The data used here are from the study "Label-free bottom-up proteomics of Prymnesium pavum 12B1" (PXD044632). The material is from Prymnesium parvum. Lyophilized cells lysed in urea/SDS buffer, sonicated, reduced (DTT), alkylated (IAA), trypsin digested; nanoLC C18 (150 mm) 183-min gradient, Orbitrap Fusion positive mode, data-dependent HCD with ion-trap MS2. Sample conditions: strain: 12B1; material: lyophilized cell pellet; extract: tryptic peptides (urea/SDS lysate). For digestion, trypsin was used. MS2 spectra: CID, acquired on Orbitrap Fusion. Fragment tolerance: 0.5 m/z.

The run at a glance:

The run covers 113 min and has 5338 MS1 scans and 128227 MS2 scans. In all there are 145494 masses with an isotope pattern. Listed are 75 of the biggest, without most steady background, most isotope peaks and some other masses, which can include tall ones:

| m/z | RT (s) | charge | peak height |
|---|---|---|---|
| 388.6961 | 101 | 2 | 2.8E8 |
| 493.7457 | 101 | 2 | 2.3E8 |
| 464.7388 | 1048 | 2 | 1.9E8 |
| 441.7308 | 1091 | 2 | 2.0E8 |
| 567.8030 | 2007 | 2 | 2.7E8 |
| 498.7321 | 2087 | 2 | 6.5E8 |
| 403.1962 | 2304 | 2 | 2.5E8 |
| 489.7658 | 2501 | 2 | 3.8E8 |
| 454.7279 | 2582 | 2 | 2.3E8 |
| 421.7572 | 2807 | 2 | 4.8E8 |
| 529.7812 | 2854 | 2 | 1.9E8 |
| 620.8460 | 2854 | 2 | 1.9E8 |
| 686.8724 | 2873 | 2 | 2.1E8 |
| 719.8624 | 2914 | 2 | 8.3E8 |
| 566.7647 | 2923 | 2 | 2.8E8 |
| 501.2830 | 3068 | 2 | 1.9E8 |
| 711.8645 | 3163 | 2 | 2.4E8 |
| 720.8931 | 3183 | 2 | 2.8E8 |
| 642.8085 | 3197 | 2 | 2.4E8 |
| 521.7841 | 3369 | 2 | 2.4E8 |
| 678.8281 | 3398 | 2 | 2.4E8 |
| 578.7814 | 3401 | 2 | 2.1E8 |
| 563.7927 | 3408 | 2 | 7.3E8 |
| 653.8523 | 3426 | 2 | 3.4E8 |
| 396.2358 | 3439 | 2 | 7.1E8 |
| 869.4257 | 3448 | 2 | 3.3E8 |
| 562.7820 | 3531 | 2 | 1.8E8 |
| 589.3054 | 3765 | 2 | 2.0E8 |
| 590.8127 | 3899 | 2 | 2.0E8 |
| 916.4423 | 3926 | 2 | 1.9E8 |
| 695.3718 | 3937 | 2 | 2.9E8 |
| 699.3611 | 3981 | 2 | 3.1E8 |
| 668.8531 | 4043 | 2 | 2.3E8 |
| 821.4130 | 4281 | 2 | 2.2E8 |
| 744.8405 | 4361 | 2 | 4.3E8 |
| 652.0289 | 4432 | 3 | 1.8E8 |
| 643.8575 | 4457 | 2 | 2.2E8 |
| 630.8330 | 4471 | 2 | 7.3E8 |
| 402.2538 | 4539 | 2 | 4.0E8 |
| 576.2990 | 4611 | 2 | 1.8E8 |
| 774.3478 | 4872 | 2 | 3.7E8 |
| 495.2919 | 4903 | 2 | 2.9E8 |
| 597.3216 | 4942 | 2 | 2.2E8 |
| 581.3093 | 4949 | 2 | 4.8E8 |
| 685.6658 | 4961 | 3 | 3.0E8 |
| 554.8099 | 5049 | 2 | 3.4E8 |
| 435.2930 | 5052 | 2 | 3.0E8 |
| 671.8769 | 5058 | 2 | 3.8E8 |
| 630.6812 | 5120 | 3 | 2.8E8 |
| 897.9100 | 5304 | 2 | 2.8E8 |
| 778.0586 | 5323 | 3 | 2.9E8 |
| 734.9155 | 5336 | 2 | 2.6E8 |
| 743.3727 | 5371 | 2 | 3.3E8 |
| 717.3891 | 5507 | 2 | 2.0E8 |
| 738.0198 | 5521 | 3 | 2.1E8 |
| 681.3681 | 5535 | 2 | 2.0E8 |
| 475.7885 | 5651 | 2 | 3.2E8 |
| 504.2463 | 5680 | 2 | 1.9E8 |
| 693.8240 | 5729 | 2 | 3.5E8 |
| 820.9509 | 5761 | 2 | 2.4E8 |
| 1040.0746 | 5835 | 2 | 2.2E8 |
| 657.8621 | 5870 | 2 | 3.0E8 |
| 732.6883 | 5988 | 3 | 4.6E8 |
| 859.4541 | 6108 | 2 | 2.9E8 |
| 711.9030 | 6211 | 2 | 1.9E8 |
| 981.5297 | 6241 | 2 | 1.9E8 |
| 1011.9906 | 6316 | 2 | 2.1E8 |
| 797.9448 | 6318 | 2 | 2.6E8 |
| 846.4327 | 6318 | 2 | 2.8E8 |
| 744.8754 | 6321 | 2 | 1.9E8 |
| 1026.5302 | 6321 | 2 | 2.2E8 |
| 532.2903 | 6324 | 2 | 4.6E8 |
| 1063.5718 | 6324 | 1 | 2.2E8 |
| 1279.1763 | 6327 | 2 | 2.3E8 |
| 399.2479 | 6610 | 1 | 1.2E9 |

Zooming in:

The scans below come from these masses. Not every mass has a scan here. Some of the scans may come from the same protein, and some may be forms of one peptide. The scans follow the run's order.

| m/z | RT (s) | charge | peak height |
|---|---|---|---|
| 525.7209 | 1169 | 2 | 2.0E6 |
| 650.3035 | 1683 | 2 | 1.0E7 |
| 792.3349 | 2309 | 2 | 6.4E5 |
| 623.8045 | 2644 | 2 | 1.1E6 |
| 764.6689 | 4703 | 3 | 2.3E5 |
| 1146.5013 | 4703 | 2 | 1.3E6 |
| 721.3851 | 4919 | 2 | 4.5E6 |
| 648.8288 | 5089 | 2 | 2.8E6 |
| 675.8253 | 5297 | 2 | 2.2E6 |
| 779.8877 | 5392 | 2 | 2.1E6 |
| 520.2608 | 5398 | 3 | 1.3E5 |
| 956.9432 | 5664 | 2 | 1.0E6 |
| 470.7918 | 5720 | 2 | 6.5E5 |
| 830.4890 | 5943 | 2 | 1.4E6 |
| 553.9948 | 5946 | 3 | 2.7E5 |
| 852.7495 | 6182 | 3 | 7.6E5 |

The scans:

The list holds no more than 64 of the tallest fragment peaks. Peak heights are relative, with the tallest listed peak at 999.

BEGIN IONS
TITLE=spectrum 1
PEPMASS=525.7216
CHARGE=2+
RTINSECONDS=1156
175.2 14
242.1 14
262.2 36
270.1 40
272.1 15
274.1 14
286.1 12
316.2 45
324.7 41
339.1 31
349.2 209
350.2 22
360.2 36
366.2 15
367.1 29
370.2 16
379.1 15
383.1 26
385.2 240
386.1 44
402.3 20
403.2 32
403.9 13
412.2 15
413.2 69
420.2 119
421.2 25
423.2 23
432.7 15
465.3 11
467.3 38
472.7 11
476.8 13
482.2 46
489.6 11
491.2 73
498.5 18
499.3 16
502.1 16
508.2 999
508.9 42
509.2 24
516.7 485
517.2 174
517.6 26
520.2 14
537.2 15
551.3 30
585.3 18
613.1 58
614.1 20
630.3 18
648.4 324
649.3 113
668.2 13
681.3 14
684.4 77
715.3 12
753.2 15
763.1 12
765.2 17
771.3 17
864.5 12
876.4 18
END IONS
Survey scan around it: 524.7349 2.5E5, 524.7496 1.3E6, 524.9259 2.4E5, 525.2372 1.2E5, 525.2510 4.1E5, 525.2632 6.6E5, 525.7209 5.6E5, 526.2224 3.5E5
ID: EGTDPMASDK
Estimated probability: 0.99
Explained peaks:
516.7	p-H2O 2+
648.4	y6
385.2	b4-H2O
349.2	y3
420.2	y4
649.3	y6 isotope
684.4	b7-H2O
482.2	b5-H2O
386.1	b4-H2O isotope
324.7	y6 2+
270.1	b3-H2O
262.2	y2
403.2	b4
551.3	y5
421.2	y4 isotope
350.2	y3 isotope

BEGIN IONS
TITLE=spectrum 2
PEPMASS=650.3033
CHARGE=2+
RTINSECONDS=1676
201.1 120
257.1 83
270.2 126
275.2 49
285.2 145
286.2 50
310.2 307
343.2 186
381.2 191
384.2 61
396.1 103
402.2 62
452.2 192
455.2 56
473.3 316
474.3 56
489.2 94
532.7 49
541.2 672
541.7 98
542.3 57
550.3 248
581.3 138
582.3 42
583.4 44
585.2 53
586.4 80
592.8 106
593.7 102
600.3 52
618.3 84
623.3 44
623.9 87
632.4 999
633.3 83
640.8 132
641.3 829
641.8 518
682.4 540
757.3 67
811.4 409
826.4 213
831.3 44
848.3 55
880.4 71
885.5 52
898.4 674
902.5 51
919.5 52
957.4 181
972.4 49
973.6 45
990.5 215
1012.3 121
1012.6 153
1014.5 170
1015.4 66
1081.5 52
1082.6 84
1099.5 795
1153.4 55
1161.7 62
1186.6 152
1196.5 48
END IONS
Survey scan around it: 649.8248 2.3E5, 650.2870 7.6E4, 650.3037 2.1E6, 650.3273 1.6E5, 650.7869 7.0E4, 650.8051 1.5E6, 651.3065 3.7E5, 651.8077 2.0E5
ID: LSSNSETEAAYK
Estimated probability: 0.99
Explained peaks:
641.3	p-H2O 2+
1099.5	y10
898.4	y8
541.2	y10-H2O 2+
682.4	y6
811.4	y7
310.2	y2
550.3	y10 2+
990.5	b10
452.2	y4
381.2	y3
1012.6	y9
1186.6	y11
581.3	y5
270.2	b3-H2O
201.1	b2
489.2	b5
618.3	b6
880.4	y8-H2O
402.2	b4
384.2	b4-H2O
1153.4	b11
848.3	b8
919.5	b9
1081.5	y10-H2O
600.3	b6-H2O
902.5	b9-NH3
972.4	b10-H2O
831.3	b8-NH3
582.3	y5 isotope

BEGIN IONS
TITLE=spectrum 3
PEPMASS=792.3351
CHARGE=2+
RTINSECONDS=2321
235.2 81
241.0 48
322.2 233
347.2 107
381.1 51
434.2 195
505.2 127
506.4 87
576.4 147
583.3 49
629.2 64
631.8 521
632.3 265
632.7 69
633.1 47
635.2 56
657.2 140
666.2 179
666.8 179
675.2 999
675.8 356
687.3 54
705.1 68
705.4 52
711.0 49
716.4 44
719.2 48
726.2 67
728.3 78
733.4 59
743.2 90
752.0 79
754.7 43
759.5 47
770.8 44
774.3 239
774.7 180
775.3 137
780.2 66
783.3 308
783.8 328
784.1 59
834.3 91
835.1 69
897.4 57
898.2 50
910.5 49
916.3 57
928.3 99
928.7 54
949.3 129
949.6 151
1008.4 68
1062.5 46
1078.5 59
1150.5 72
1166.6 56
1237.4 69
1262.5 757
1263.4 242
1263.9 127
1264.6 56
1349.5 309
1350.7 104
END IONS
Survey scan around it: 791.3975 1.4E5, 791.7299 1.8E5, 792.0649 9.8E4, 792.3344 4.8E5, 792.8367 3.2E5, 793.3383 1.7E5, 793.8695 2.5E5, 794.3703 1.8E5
ID: YASPSEDEEAASAEK
Estimated probability: 0.99
Explained peaks:
675.2	y13 2+
1262.5	y12
631.8	y12 2+
783.8	p-H2O 2+
1349.5	y13
1263.4	y12 isotope
322.2	b3
434.2	y4
949.6	y9
576.4	y6
505.2	y5
347.2	y3
1350.7	y13 isotope
834.3	y8
235.2	b2
1150.5	b11
1237.4	b12
1008.4	b9
1078.5	y10
635.2	b6
687.3	y7-H2O
705.4	y7
711.0	y14 2+
583.3	y11 2+

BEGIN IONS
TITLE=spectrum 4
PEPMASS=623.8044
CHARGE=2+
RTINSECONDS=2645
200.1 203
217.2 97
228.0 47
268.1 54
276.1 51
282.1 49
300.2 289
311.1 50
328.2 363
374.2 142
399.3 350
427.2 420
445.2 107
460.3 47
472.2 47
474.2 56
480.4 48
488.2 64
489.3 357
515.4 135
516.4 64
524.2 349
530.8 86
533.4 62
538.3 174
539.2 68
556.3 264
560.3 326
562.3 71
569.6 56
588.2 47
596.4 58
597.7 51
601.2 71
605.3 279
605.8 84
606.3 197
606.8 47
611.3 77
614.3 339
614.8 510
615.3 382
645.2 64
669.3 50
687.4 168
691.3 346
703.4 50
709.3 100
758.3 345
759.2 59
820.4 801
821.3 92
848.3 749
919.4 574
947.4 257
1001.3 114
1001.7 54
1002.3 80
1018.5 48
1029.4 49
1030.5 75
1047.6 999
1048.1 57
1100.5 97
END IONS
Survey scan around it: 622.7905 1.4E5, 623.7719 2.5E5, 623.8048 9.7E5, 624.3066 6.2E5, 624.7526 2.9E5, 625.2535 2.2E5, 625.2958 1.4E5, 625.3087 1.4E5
ID: AQQVEMADNLK
Estimated probability: 0.99
Explained peaks:
1047.6	y9
820.4	y7
919.4	y8
614.8	p-H2O 2+
427.2	b4
328.2	b3
489.3	y4
399.3	a4
524.2	y9 2+
691.3	y6
758.3	b7
560.3	y5
300.2	a3
556.3	b5
200.1	b2
538.3	b5-H2O
687.4	b6
374.2	y3
515.4	y9-H2O 2+
1100.5	b10
821.3	y7 isotope
1030.5	y9-NH3
759.2	b7 isotope
311.1	b3-NH3
669.3	b6-H2O
1029.4	y9-H2O
460.3	y8 2+
472.2	y4-NH3
588.2	y10 2+

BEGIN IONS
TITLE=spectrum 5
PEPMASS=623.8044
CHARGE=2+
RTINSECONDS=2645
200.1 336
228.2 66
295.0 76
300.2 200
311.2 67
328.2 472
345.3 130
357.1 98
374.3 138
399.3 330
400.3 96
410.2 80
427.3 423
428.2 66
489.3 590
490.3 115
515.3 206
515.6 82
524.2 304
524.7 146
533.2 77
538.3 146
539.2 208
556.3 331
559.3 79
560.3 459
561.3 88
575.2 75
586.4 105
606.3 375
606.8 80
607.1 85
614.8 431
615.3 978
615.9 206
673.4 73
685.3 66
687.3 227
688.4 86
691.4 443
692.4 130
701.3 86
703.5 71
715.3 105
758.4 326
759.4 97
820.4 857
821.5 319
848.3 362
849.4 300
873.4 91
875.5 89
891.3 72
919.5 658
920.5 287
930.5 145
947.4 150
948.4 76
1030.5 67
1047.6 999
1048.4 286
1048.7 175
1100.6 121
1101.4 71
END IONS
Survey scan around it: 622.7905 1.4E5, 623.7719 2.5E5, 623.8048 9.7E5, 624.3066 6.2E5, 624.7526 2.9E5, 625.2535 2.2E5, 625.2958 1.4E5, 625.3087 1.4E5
Same precursor as scan 4 and at about the same time. The peaks in common include that scan's y3, y4, y5, y6, y7, y8, y9 and y9 2+.
ID: AQQVEMADNLK
Estimated probability: 0.99
Explained peaks:
1047.6	y9
820.4	y7
919.5	y8
489.3	y4
328.2	b3
560.3	y5
691.4	y6
614.8	p-H2O 2+
427.3	b4
200.1	b2
556.3	b5
399.3	a4
758.4	b7
821.5	y7 isotope
524.2	y9 2+
920.5	y8 isotope
1048.4	y9 isotope
687.3	b6
539.2	b5-NH3
300.2	a3
538.3	b5-H2O
374.3	y3
692.4	y6 isotope
1100.6	b10
490.3	y4 isotope
759.4	b7 isotope
873.4	b8
561.3	y5 isotope
688.4	b6 isotope
410.2	b4-NH3
673.4	y6-H2O
1101.4	b10 isotope
1030.5	y9-NH3
311.2	b3-NH3
428.2	b4 isotope

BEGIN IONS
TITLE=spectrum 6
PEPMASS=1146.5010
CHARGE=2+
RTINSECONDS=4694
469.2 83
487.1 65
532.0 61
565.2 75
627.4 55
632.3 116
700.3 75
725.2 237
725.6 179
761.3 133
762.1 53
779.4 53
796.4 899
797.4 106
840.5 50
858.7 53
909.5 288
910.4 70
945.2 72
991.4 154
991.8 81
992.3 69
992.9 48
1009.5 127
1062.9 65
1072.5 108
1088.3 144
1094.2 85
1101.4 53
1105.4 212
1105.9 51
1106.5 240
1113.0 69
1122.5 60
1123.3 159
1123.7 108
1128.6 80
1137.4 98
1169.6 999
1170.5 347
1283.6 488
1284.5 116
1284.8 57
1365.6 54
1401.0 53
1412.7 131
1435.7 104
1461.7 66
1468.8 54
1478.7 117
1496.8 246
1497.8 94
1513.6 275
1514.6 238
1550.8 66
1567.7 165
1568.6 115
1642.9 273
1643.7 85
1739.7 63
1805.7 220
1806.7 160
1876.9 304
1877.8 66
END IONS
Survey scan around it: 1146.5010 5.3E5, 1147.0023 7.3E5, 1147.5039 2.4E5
ID: SGTGIAYETENPYLAC(cam)SSESR
Estimated probability: 0.99
Explained peaks:
1169.6	y10
796.4	y7
1283.6	y11
1170.5	y10 isotope
1876.9	y16
909.5	y8
1513.6	y13
1642.9	y14
1496.8	b14
1106.5	b11-NH3
1514.6	y13 isotope
725.2	y6
1805.7	y15
1105.4	b11-H2O
1567.7	b15
1806.7	y15 isotope
991.4	b10-H2O
761.3	b8-H2O
1412.7	y12
1009.5	b10
1478.7	b14-H2O
632.3	b7-H2O
1284.5	y11 isotope
1568.6	b15 isotope
1072.5	y9
1123.7	b11
797.4	y7 isotope
1137.4	p-H2O 2+
1497.8	b14 isotope
1094.2	y20-H2O 2+
1643.7	y14 isotope
469.2	b6-H2O
565.2	y5
910.4	y8 isotope
1877.8	y16 isotope
1550.8	b15-NH3
487.1	b6
1365.6	b13-H2O
1468.8	a14
762.1	b8-H2O isotope

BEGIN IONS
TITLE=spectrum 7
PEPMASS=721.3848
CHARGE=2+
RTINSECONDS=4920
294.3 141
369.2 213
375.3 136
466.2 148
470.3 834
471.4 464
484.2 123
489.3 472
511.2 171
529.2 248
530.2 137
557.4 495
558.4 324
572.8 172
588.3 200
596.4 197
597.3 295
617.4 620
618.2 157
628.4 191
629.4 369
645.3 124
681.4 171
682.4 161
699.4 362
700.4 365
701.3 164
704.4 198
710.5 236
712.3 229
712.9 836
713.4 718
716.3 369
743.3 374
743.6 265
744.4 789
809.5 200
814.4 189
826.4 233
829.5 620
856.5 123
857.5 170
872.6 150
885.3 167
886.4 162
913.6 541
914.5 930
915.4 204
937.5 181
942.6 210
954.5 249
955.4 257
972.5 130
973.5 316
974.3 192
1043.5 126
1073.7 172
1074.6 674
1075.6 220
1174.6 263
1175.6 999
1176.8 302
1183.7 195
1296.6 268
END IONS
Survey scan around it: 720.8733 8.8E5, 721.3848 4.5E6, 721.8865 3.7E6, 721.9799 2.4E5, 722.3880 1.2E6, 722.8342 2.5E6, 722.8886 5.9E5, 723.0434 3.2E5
ID: GPITC(cam)GIDASPILK
Estimated probability: 0.99
Explained peaks:
470.3	y4
913.6	y9
557.4	y5
743.3	y7
699.4	b7
1174.6	y11
954.5	b10-H2O
529.2	b5
712.3	p-H2O 2+
369.2	b4
628.4	y6
814.4	b8
1073.7	y10
511.2	b5-H2O
681.4	b7-H2O
885.3	b9
972.5	b10
856.5	y8

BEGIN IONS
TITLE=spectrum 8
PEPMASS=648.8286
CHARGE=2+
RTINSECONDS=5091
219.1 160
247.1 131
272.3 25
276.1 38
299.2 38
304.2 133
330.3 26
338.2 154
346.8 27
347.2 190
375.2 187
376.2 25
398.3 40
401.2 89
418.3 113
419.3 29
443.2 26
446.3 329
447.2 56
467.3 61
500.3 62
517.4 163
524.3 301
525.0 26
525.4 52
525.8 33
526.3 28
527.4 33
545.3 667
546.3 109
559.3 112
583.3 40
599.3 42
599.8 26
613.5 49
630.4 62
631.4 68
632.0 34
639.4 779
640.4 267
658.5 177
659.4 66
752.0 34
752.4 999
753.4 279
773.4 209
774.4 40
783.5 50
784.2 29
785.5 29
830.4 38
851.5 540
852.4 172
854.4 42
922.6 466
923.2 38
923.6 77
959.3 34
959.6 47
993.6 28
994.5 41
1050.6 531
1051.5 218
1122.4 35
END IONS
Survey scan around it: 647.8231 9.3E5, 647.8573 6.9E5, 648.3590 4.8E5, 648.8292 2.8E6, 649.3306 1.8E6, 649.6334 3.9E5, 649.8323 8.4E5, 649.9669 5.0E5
ID: VFGAAVLDGEYR
Estimated probability: 0.99
Explained peaks:
752.4	y6
639.4	y5
545.3	b6
851.5	y7
1050.6	y10
922.6	y8
446.3	b5
524.3	y4
753.4	y6 isotope
1051.5	y10 isotope
773.4	b8
347.2	a4
375.2	b4
658.5	b7
852.4	y7 isotope
219.1	a2
338.2	y2
304.2	b3
247.1	b2
418.3	a5
546.3	b6 isotope
659.4	b7 isotope
467.3	y3
447.2	b5 isotope
959.6	b10
599.3	y11 2+
774.4	b8 isotope
276.1	a3
830.4	b9
1122.4	b11
527.4	b6-H2O
525.8	y10 2+
993.6	y9
376.2	b4 isotope

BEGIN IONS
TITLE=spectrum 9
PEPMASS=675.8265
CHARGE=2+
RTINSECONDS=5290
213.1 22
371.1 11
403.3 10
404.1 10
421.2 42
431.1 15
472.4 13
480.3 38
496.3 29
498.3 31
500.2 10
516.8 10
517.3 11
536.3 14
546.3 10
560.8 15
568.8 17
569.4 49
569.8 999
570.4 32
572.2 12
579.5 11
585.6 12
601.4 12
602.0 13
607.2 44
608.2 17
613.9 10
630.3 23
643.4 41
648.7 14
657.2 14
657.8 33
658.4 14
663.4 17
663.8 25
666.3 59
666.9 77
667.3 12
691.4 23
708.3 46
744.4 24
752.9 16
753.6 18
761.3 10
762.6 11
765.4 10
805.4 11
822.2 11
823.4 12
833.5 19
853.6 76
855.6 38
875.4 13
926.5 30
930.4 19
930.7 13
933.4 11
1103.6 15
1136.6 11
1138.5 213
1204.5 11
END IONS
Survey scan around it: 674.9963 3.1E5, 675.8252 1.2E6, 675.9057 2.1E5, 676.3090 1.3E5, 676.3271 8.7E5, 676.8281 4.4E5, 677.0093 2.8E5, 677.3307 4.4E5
ID: VLPDAFTWC(cam)NK
Estimated probability: 0.99
Explained peaks:
569.8	y9 2+
1138.5	y9
666.9	p-H2O 2+
708.3	y5
607.2	y4
421.2	y3
643.4	b6
926.5	y7
496.3	b5
744.4	b7
691.4	y5-NH3
213.1	b2
608.2	y4 isotope

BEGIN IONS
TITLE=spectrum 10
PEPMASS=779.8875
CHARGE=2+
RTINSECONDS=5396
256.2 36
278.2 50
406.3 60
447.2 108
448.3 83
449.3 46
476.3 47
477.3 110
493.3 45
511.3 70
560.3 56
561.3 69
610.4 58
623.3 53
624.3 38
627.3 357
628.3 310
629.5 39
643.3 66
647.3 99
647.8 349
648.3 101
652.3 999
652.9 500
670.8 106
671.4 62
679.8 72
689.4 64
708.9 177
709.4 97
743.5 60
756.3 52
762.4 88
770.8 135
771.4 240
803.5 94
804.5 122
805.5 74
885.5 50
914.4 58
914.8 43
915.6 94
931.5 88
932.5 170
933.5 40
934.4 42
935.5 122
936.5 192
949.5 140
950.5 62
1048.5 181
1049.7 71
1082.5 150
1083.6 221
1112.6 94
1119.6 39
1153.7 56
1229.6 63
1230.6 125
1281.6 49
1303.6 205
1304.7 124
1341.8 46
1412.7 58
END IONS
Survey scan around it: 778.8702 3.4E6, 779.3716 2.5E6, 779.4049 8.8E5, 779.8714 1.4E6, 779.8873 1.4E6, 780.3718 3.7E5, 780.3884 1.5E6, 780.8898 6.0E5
ID: AALPSAVDDELAQMK
Estimated probability: 0.99
Explained peaks:
652.3	y12 2+
1303.6	y12
1048.5	y9
708.9	y13 2+
932.5	y8-NH3
1082.5	b11
949.5	y8
770.8	p-H2O 2+
1304.7	y12 isotope
477.3	y4
931.5	y8-H2O
1049.7	y9 isotope
511.3	b6
643.3	y12-H2O 2+
950.5	y8 isotope
406.3	y3
1412.7	b14
610.4	b7
560.3	y10 2+
1153.7	b12
278.2	y2
1281.6	b13
493.3	b6-H2O
933.5	y8-NH3 isotope
1119.6	y10
256.2	b3

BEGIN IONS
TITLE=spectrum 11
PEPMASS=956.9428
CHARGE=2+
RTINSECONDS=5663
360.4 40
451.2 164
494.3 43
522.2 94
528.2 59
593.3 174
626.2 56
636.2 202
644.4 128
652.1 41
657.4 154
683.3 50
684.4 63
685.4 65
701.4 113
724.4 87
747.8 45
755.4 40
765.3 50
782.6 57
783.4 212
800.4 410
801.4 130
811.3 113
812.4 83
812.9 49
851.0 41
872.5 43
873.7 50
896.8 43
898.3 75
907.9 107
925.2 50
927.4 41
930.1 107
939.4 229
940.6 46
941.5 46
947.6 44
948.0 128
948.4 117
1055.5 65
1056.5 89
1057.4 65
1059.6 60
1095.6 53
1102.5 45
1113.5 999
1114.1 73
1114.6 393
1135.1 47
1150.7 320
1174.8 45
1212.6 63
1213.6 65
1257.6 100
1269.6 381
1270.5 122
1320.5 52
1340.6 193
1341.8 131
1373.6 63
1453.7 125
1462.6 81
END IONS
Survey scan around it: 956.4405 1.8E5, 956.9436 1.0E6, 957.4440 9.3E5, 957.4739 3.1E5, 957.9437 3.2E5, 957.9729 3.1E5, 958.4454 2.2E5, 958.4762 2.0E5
ID: VNDMLAGVGTGSSMAAFER
Estimated probability: 0.99
Explained peaks:
1113.5	y11
800.4	b8
1269.6	y13
783.4	b8-NH3
1340.6	y14
593.3	y5
451.2	y3
1341.8	y14 isotope
801.4	b8 isotope
948.0	p-H2O 2+
644.4	b6
1453.7	y15
1270.5	y13 isotope
701.4	b7
811.3	y7
907.9	y18 2+
522.2	y4
1056.5	y10
724.4	y6
1462.6	b16
898.3	y8
1057.4	y10 isotope
1373.6	b15-H2O
1212.6	y12
684.4	b7-NH3
1095.6	y11-H2O
1320.5	b14
683.3	b7-H2O
1102.5	b12

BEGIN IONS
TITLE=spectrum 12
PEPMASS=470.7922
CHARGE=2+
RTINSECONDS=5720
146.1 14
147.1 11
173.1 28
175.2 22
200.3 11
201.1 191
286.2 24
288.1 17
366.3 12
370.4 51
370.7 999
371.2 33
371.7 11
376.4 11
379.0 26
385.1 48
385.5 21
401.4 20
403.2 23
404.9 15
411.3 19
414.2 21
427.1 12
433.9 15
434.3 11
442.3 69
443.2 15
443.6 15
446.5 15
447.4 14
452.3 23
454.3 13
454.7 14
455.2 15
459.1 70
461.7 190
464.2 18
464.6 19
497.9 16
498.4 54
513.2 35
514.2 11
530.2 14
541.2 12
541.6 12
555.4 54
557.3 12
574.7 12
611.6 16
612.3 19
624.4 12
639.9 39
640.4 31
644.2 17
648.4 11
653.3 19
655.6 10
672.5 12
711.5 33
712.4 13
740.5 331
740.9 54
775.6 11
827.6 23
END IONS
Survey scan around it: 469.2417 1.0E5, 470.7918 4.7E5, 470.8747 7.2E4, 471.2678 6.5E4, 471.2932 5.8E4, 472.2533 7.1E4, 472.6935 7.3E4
ID: ISPLELLR
Estimated probability: 0.99
Explained peaks:
370.7	y6 2+
740.5	y6
201.1	b2
461.7	p-H2O 2+
827.6	y7
175.2	y1

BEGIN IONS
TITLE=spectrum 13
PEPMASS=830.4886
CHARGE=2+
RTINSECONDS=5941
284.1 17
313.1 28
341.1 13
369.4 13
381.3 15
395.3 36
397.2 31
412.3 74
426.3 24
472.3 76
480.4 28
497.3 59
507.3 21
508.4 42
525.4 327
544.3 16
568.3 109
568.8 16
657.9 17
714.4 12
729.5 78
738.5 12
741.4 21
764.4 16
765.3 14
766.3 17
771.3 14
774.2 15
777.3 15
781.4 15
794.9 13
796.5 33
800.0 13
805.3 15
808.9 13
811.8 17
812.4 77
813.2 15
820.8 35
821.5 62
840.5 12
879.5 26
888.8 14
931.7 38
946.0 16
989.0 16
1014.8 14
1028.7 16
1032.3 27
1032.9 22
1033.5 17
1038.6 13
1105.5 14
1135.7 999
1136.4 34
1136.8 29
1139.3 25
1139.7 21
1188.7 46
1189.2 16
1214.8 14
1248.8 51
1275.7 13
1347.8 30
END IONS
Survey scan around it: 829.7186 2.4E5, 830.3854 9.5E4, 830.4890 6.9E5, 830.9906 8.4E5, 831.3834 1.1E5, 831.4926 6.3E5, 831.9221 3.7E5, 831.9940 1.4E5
ID: ALQVLPPLVGTVPEAR
Estimated probability: 0.99
Explained peaks:
1135.7	y11
525.4	b5
568.3	y11 2+
729.5	y7
472.3	y4
412.3	b4
821.5	p-H2O 2+
497.3	a5
1248.8	y12
1188.7	b12
508.4	b5-NH3
931.7	b9
395.3	b4-NH3
1347.8	y13
313.1	b3
507.3	b5-H2O

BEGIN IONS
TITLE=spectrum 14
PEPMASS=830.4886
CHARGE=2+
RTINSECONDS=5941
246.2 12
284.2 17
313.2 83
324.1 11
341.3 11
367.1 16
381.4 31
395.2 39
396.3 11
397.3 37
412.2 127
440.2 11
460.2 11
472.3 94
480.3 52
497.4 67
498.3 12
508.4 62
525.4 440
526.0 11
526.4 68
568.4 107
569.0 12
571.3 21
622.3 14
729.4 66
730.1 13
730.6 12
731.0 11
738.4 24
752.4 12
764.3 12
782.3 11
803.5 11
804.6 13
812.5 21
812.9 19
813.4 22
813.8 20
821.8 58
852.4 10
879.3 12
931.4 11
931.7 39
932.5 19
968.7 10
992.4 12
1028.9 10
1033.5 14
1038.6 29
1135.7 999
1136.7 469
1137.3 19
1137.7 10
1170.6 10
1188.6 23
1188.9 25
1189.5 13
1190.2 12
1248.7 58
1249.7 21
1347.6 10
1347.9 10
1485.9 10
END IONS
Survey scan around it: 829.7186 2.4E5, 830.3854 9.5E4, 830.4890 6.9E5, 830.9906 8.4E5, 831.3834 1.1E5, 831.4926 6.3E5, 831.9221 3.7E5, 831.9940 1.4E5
The same precursor as scan 13 and at about the same time. Recurring here: that scan's b5, b9, b12, y4, y7, y11, y11 2+ and y12.
ID: ALQVLPPLVGTVPEAR
Estimated probability: 0.99
Explained peaks:
1135.7	y11
1136.7	y11 isotope
525.4	b5
412.2	b4
568.4	y11 2+
472.3	y4
313.2	b3
497.4	a5
729.4	y7
508.4	b5-NH3
1248.7	y12
395.2	b4-NH3
931.7	b9
1038.6	y10
1188.9	b12
738.4	y14 2+
571.3	y5
1249.7	y12 isotope
932.5	b9 isotope
246.2	y2
396.3	b4-NH3 isotope
1485.9	b15

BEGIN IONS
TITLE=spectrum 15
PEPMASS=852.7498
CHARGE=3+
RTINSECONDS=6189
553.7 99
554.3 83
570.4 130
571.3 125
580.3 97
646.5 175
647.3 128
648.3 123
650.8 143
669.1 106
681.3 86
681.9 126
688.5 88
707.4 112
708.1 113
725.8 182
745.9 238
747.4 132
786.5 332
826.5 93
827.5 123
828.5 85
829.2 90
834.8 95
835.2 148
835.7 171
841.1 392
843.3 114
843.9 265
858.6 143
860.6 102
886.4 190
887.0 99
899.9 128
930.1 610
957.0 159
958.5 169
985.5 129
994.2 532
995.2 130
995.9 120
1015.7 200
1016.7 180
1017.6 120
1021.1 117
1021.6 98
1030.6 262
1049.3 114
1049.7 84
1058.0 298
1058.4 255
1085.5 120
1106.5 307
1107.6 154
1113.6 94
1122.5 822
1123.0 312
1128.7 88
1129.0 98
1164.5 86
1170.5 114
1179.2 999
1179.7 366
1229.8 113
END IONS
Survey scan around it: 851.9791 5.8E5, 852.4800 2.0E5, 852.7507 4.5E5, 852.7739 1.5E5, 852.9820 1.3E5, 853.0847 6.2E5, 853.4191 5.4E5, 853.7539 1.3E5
ID: AQIEQQSGSITSLYESMKDLEAK
Estimated probability: 0.90
Explained peaks:
1179.2	y21 2+
1122.5	y20 2+
930.1	y17 2+
994.2	y18 2+
786.5	y21 3+
1058.0	y19 2+
886.4	y16 2+
570.4	b5
707.4	y12 2+
681.3	b6-NH3

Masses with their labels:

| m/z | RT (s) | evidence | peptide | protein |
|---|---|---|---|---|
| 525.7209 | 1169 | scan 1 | EGTDPMASDK | G protein gamma domain-containing protein (A0AB34JJP4) |
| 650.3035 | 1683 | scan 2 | LSSNSETEAAYK | G protein gamma domain-containing protein (A0AB34JJP4) |
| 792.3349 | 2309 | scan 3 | YASPSEDEEAASAEK | Cas1p 10 TM acyl transferase domain-containing protein (A0AB34IWE4) |
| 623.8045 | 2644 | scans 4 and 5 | AQQVEMADNLK | PspA/IM30 family protein (A0AB34JJG1) |
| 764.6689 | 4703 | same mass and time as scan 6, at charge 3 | SGTGIAYETENPYLAC(cam)SSESR | Peptidase C1A papain C-terminal domain-containing protein (A0AB34JL53) |
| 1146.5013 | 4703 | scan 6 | SGTGIAYETENPYLAC(cam)SSESR | Peptidase C1A papain C-terminal domain-containing protein (A0AB34JL53) |
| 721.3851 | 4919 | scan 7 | GPITC(cam)GIDASPILK | Peptidase C1A papain C-terminal domain-containing protein (A0AB34JL53) |
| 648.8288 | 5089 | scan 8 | VFGAAVLDGEYR | CMP/dCMP-type deaminase domain-containing protein (A0AB34K6R4) |
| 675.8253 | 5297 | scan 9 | VLPDAFTWC(cam)NK | Peptidase C1A papain C-terminal domain-containing protein (A0AB34JL53) |
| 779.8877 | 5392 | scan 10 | AALPSAVDDELAQMK | PspA/IM30 family protein (A0AB34JJG1) |
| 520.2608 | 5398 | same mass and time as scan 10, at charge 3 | AALPSAVDDELAQMK | PspA/IM30 family protein (A0AB34JJG1) |
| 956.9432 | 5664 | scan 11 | VNDMLAGVGTGSSMAAFER | PspA/IM30 family protein (A0AB34JJG1) |
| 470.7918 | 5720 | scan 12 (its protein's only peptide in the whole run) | ISPLELLR | RXYLT1 C-terminal domain-containing protein (A0AB34JBC6) (rests on one peptide) |
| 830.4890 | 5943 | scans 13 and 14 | ALQVLPPLVGTVPEAR | Intraflagellar transport protein 56 (A0AB34JSZ3) |
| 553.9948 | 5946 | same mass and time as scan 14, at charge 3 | ALQVLPPLVGTVPEAR | Intraflagellar transport protein 56 (A0AB34JSZ3) |
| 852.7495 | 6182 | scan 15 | AQIEQQSGSITSLYESMKDLEAK | PspA/IM30 family protein (A0AB34JJG1) |

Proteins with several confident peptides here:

- Scans 1 and 2: 2 peptides of G protein gamma domain-containing protein (AB1Y20_021489, A0AB34JJP4). These scans cover residues 9-20 and 55-64 of its 80 residues.
- Scans 4, 5, 10, 11 and 15: 4 peptides of PspA/IM30 family protein (AB1Y20_021106, A0AB34JJG1). These scans cover residues 135-168, 192-210 and 263-277 of its 287 residues.
- Scans 6, 7 and 9: 3 peptides of Peptidase C1A papain C-terminal domain-containing protein (AB1Y20_021412, A0AB34JL53). These scans cover residues 54-64, 143-163 and 223-236 of its 331 residues.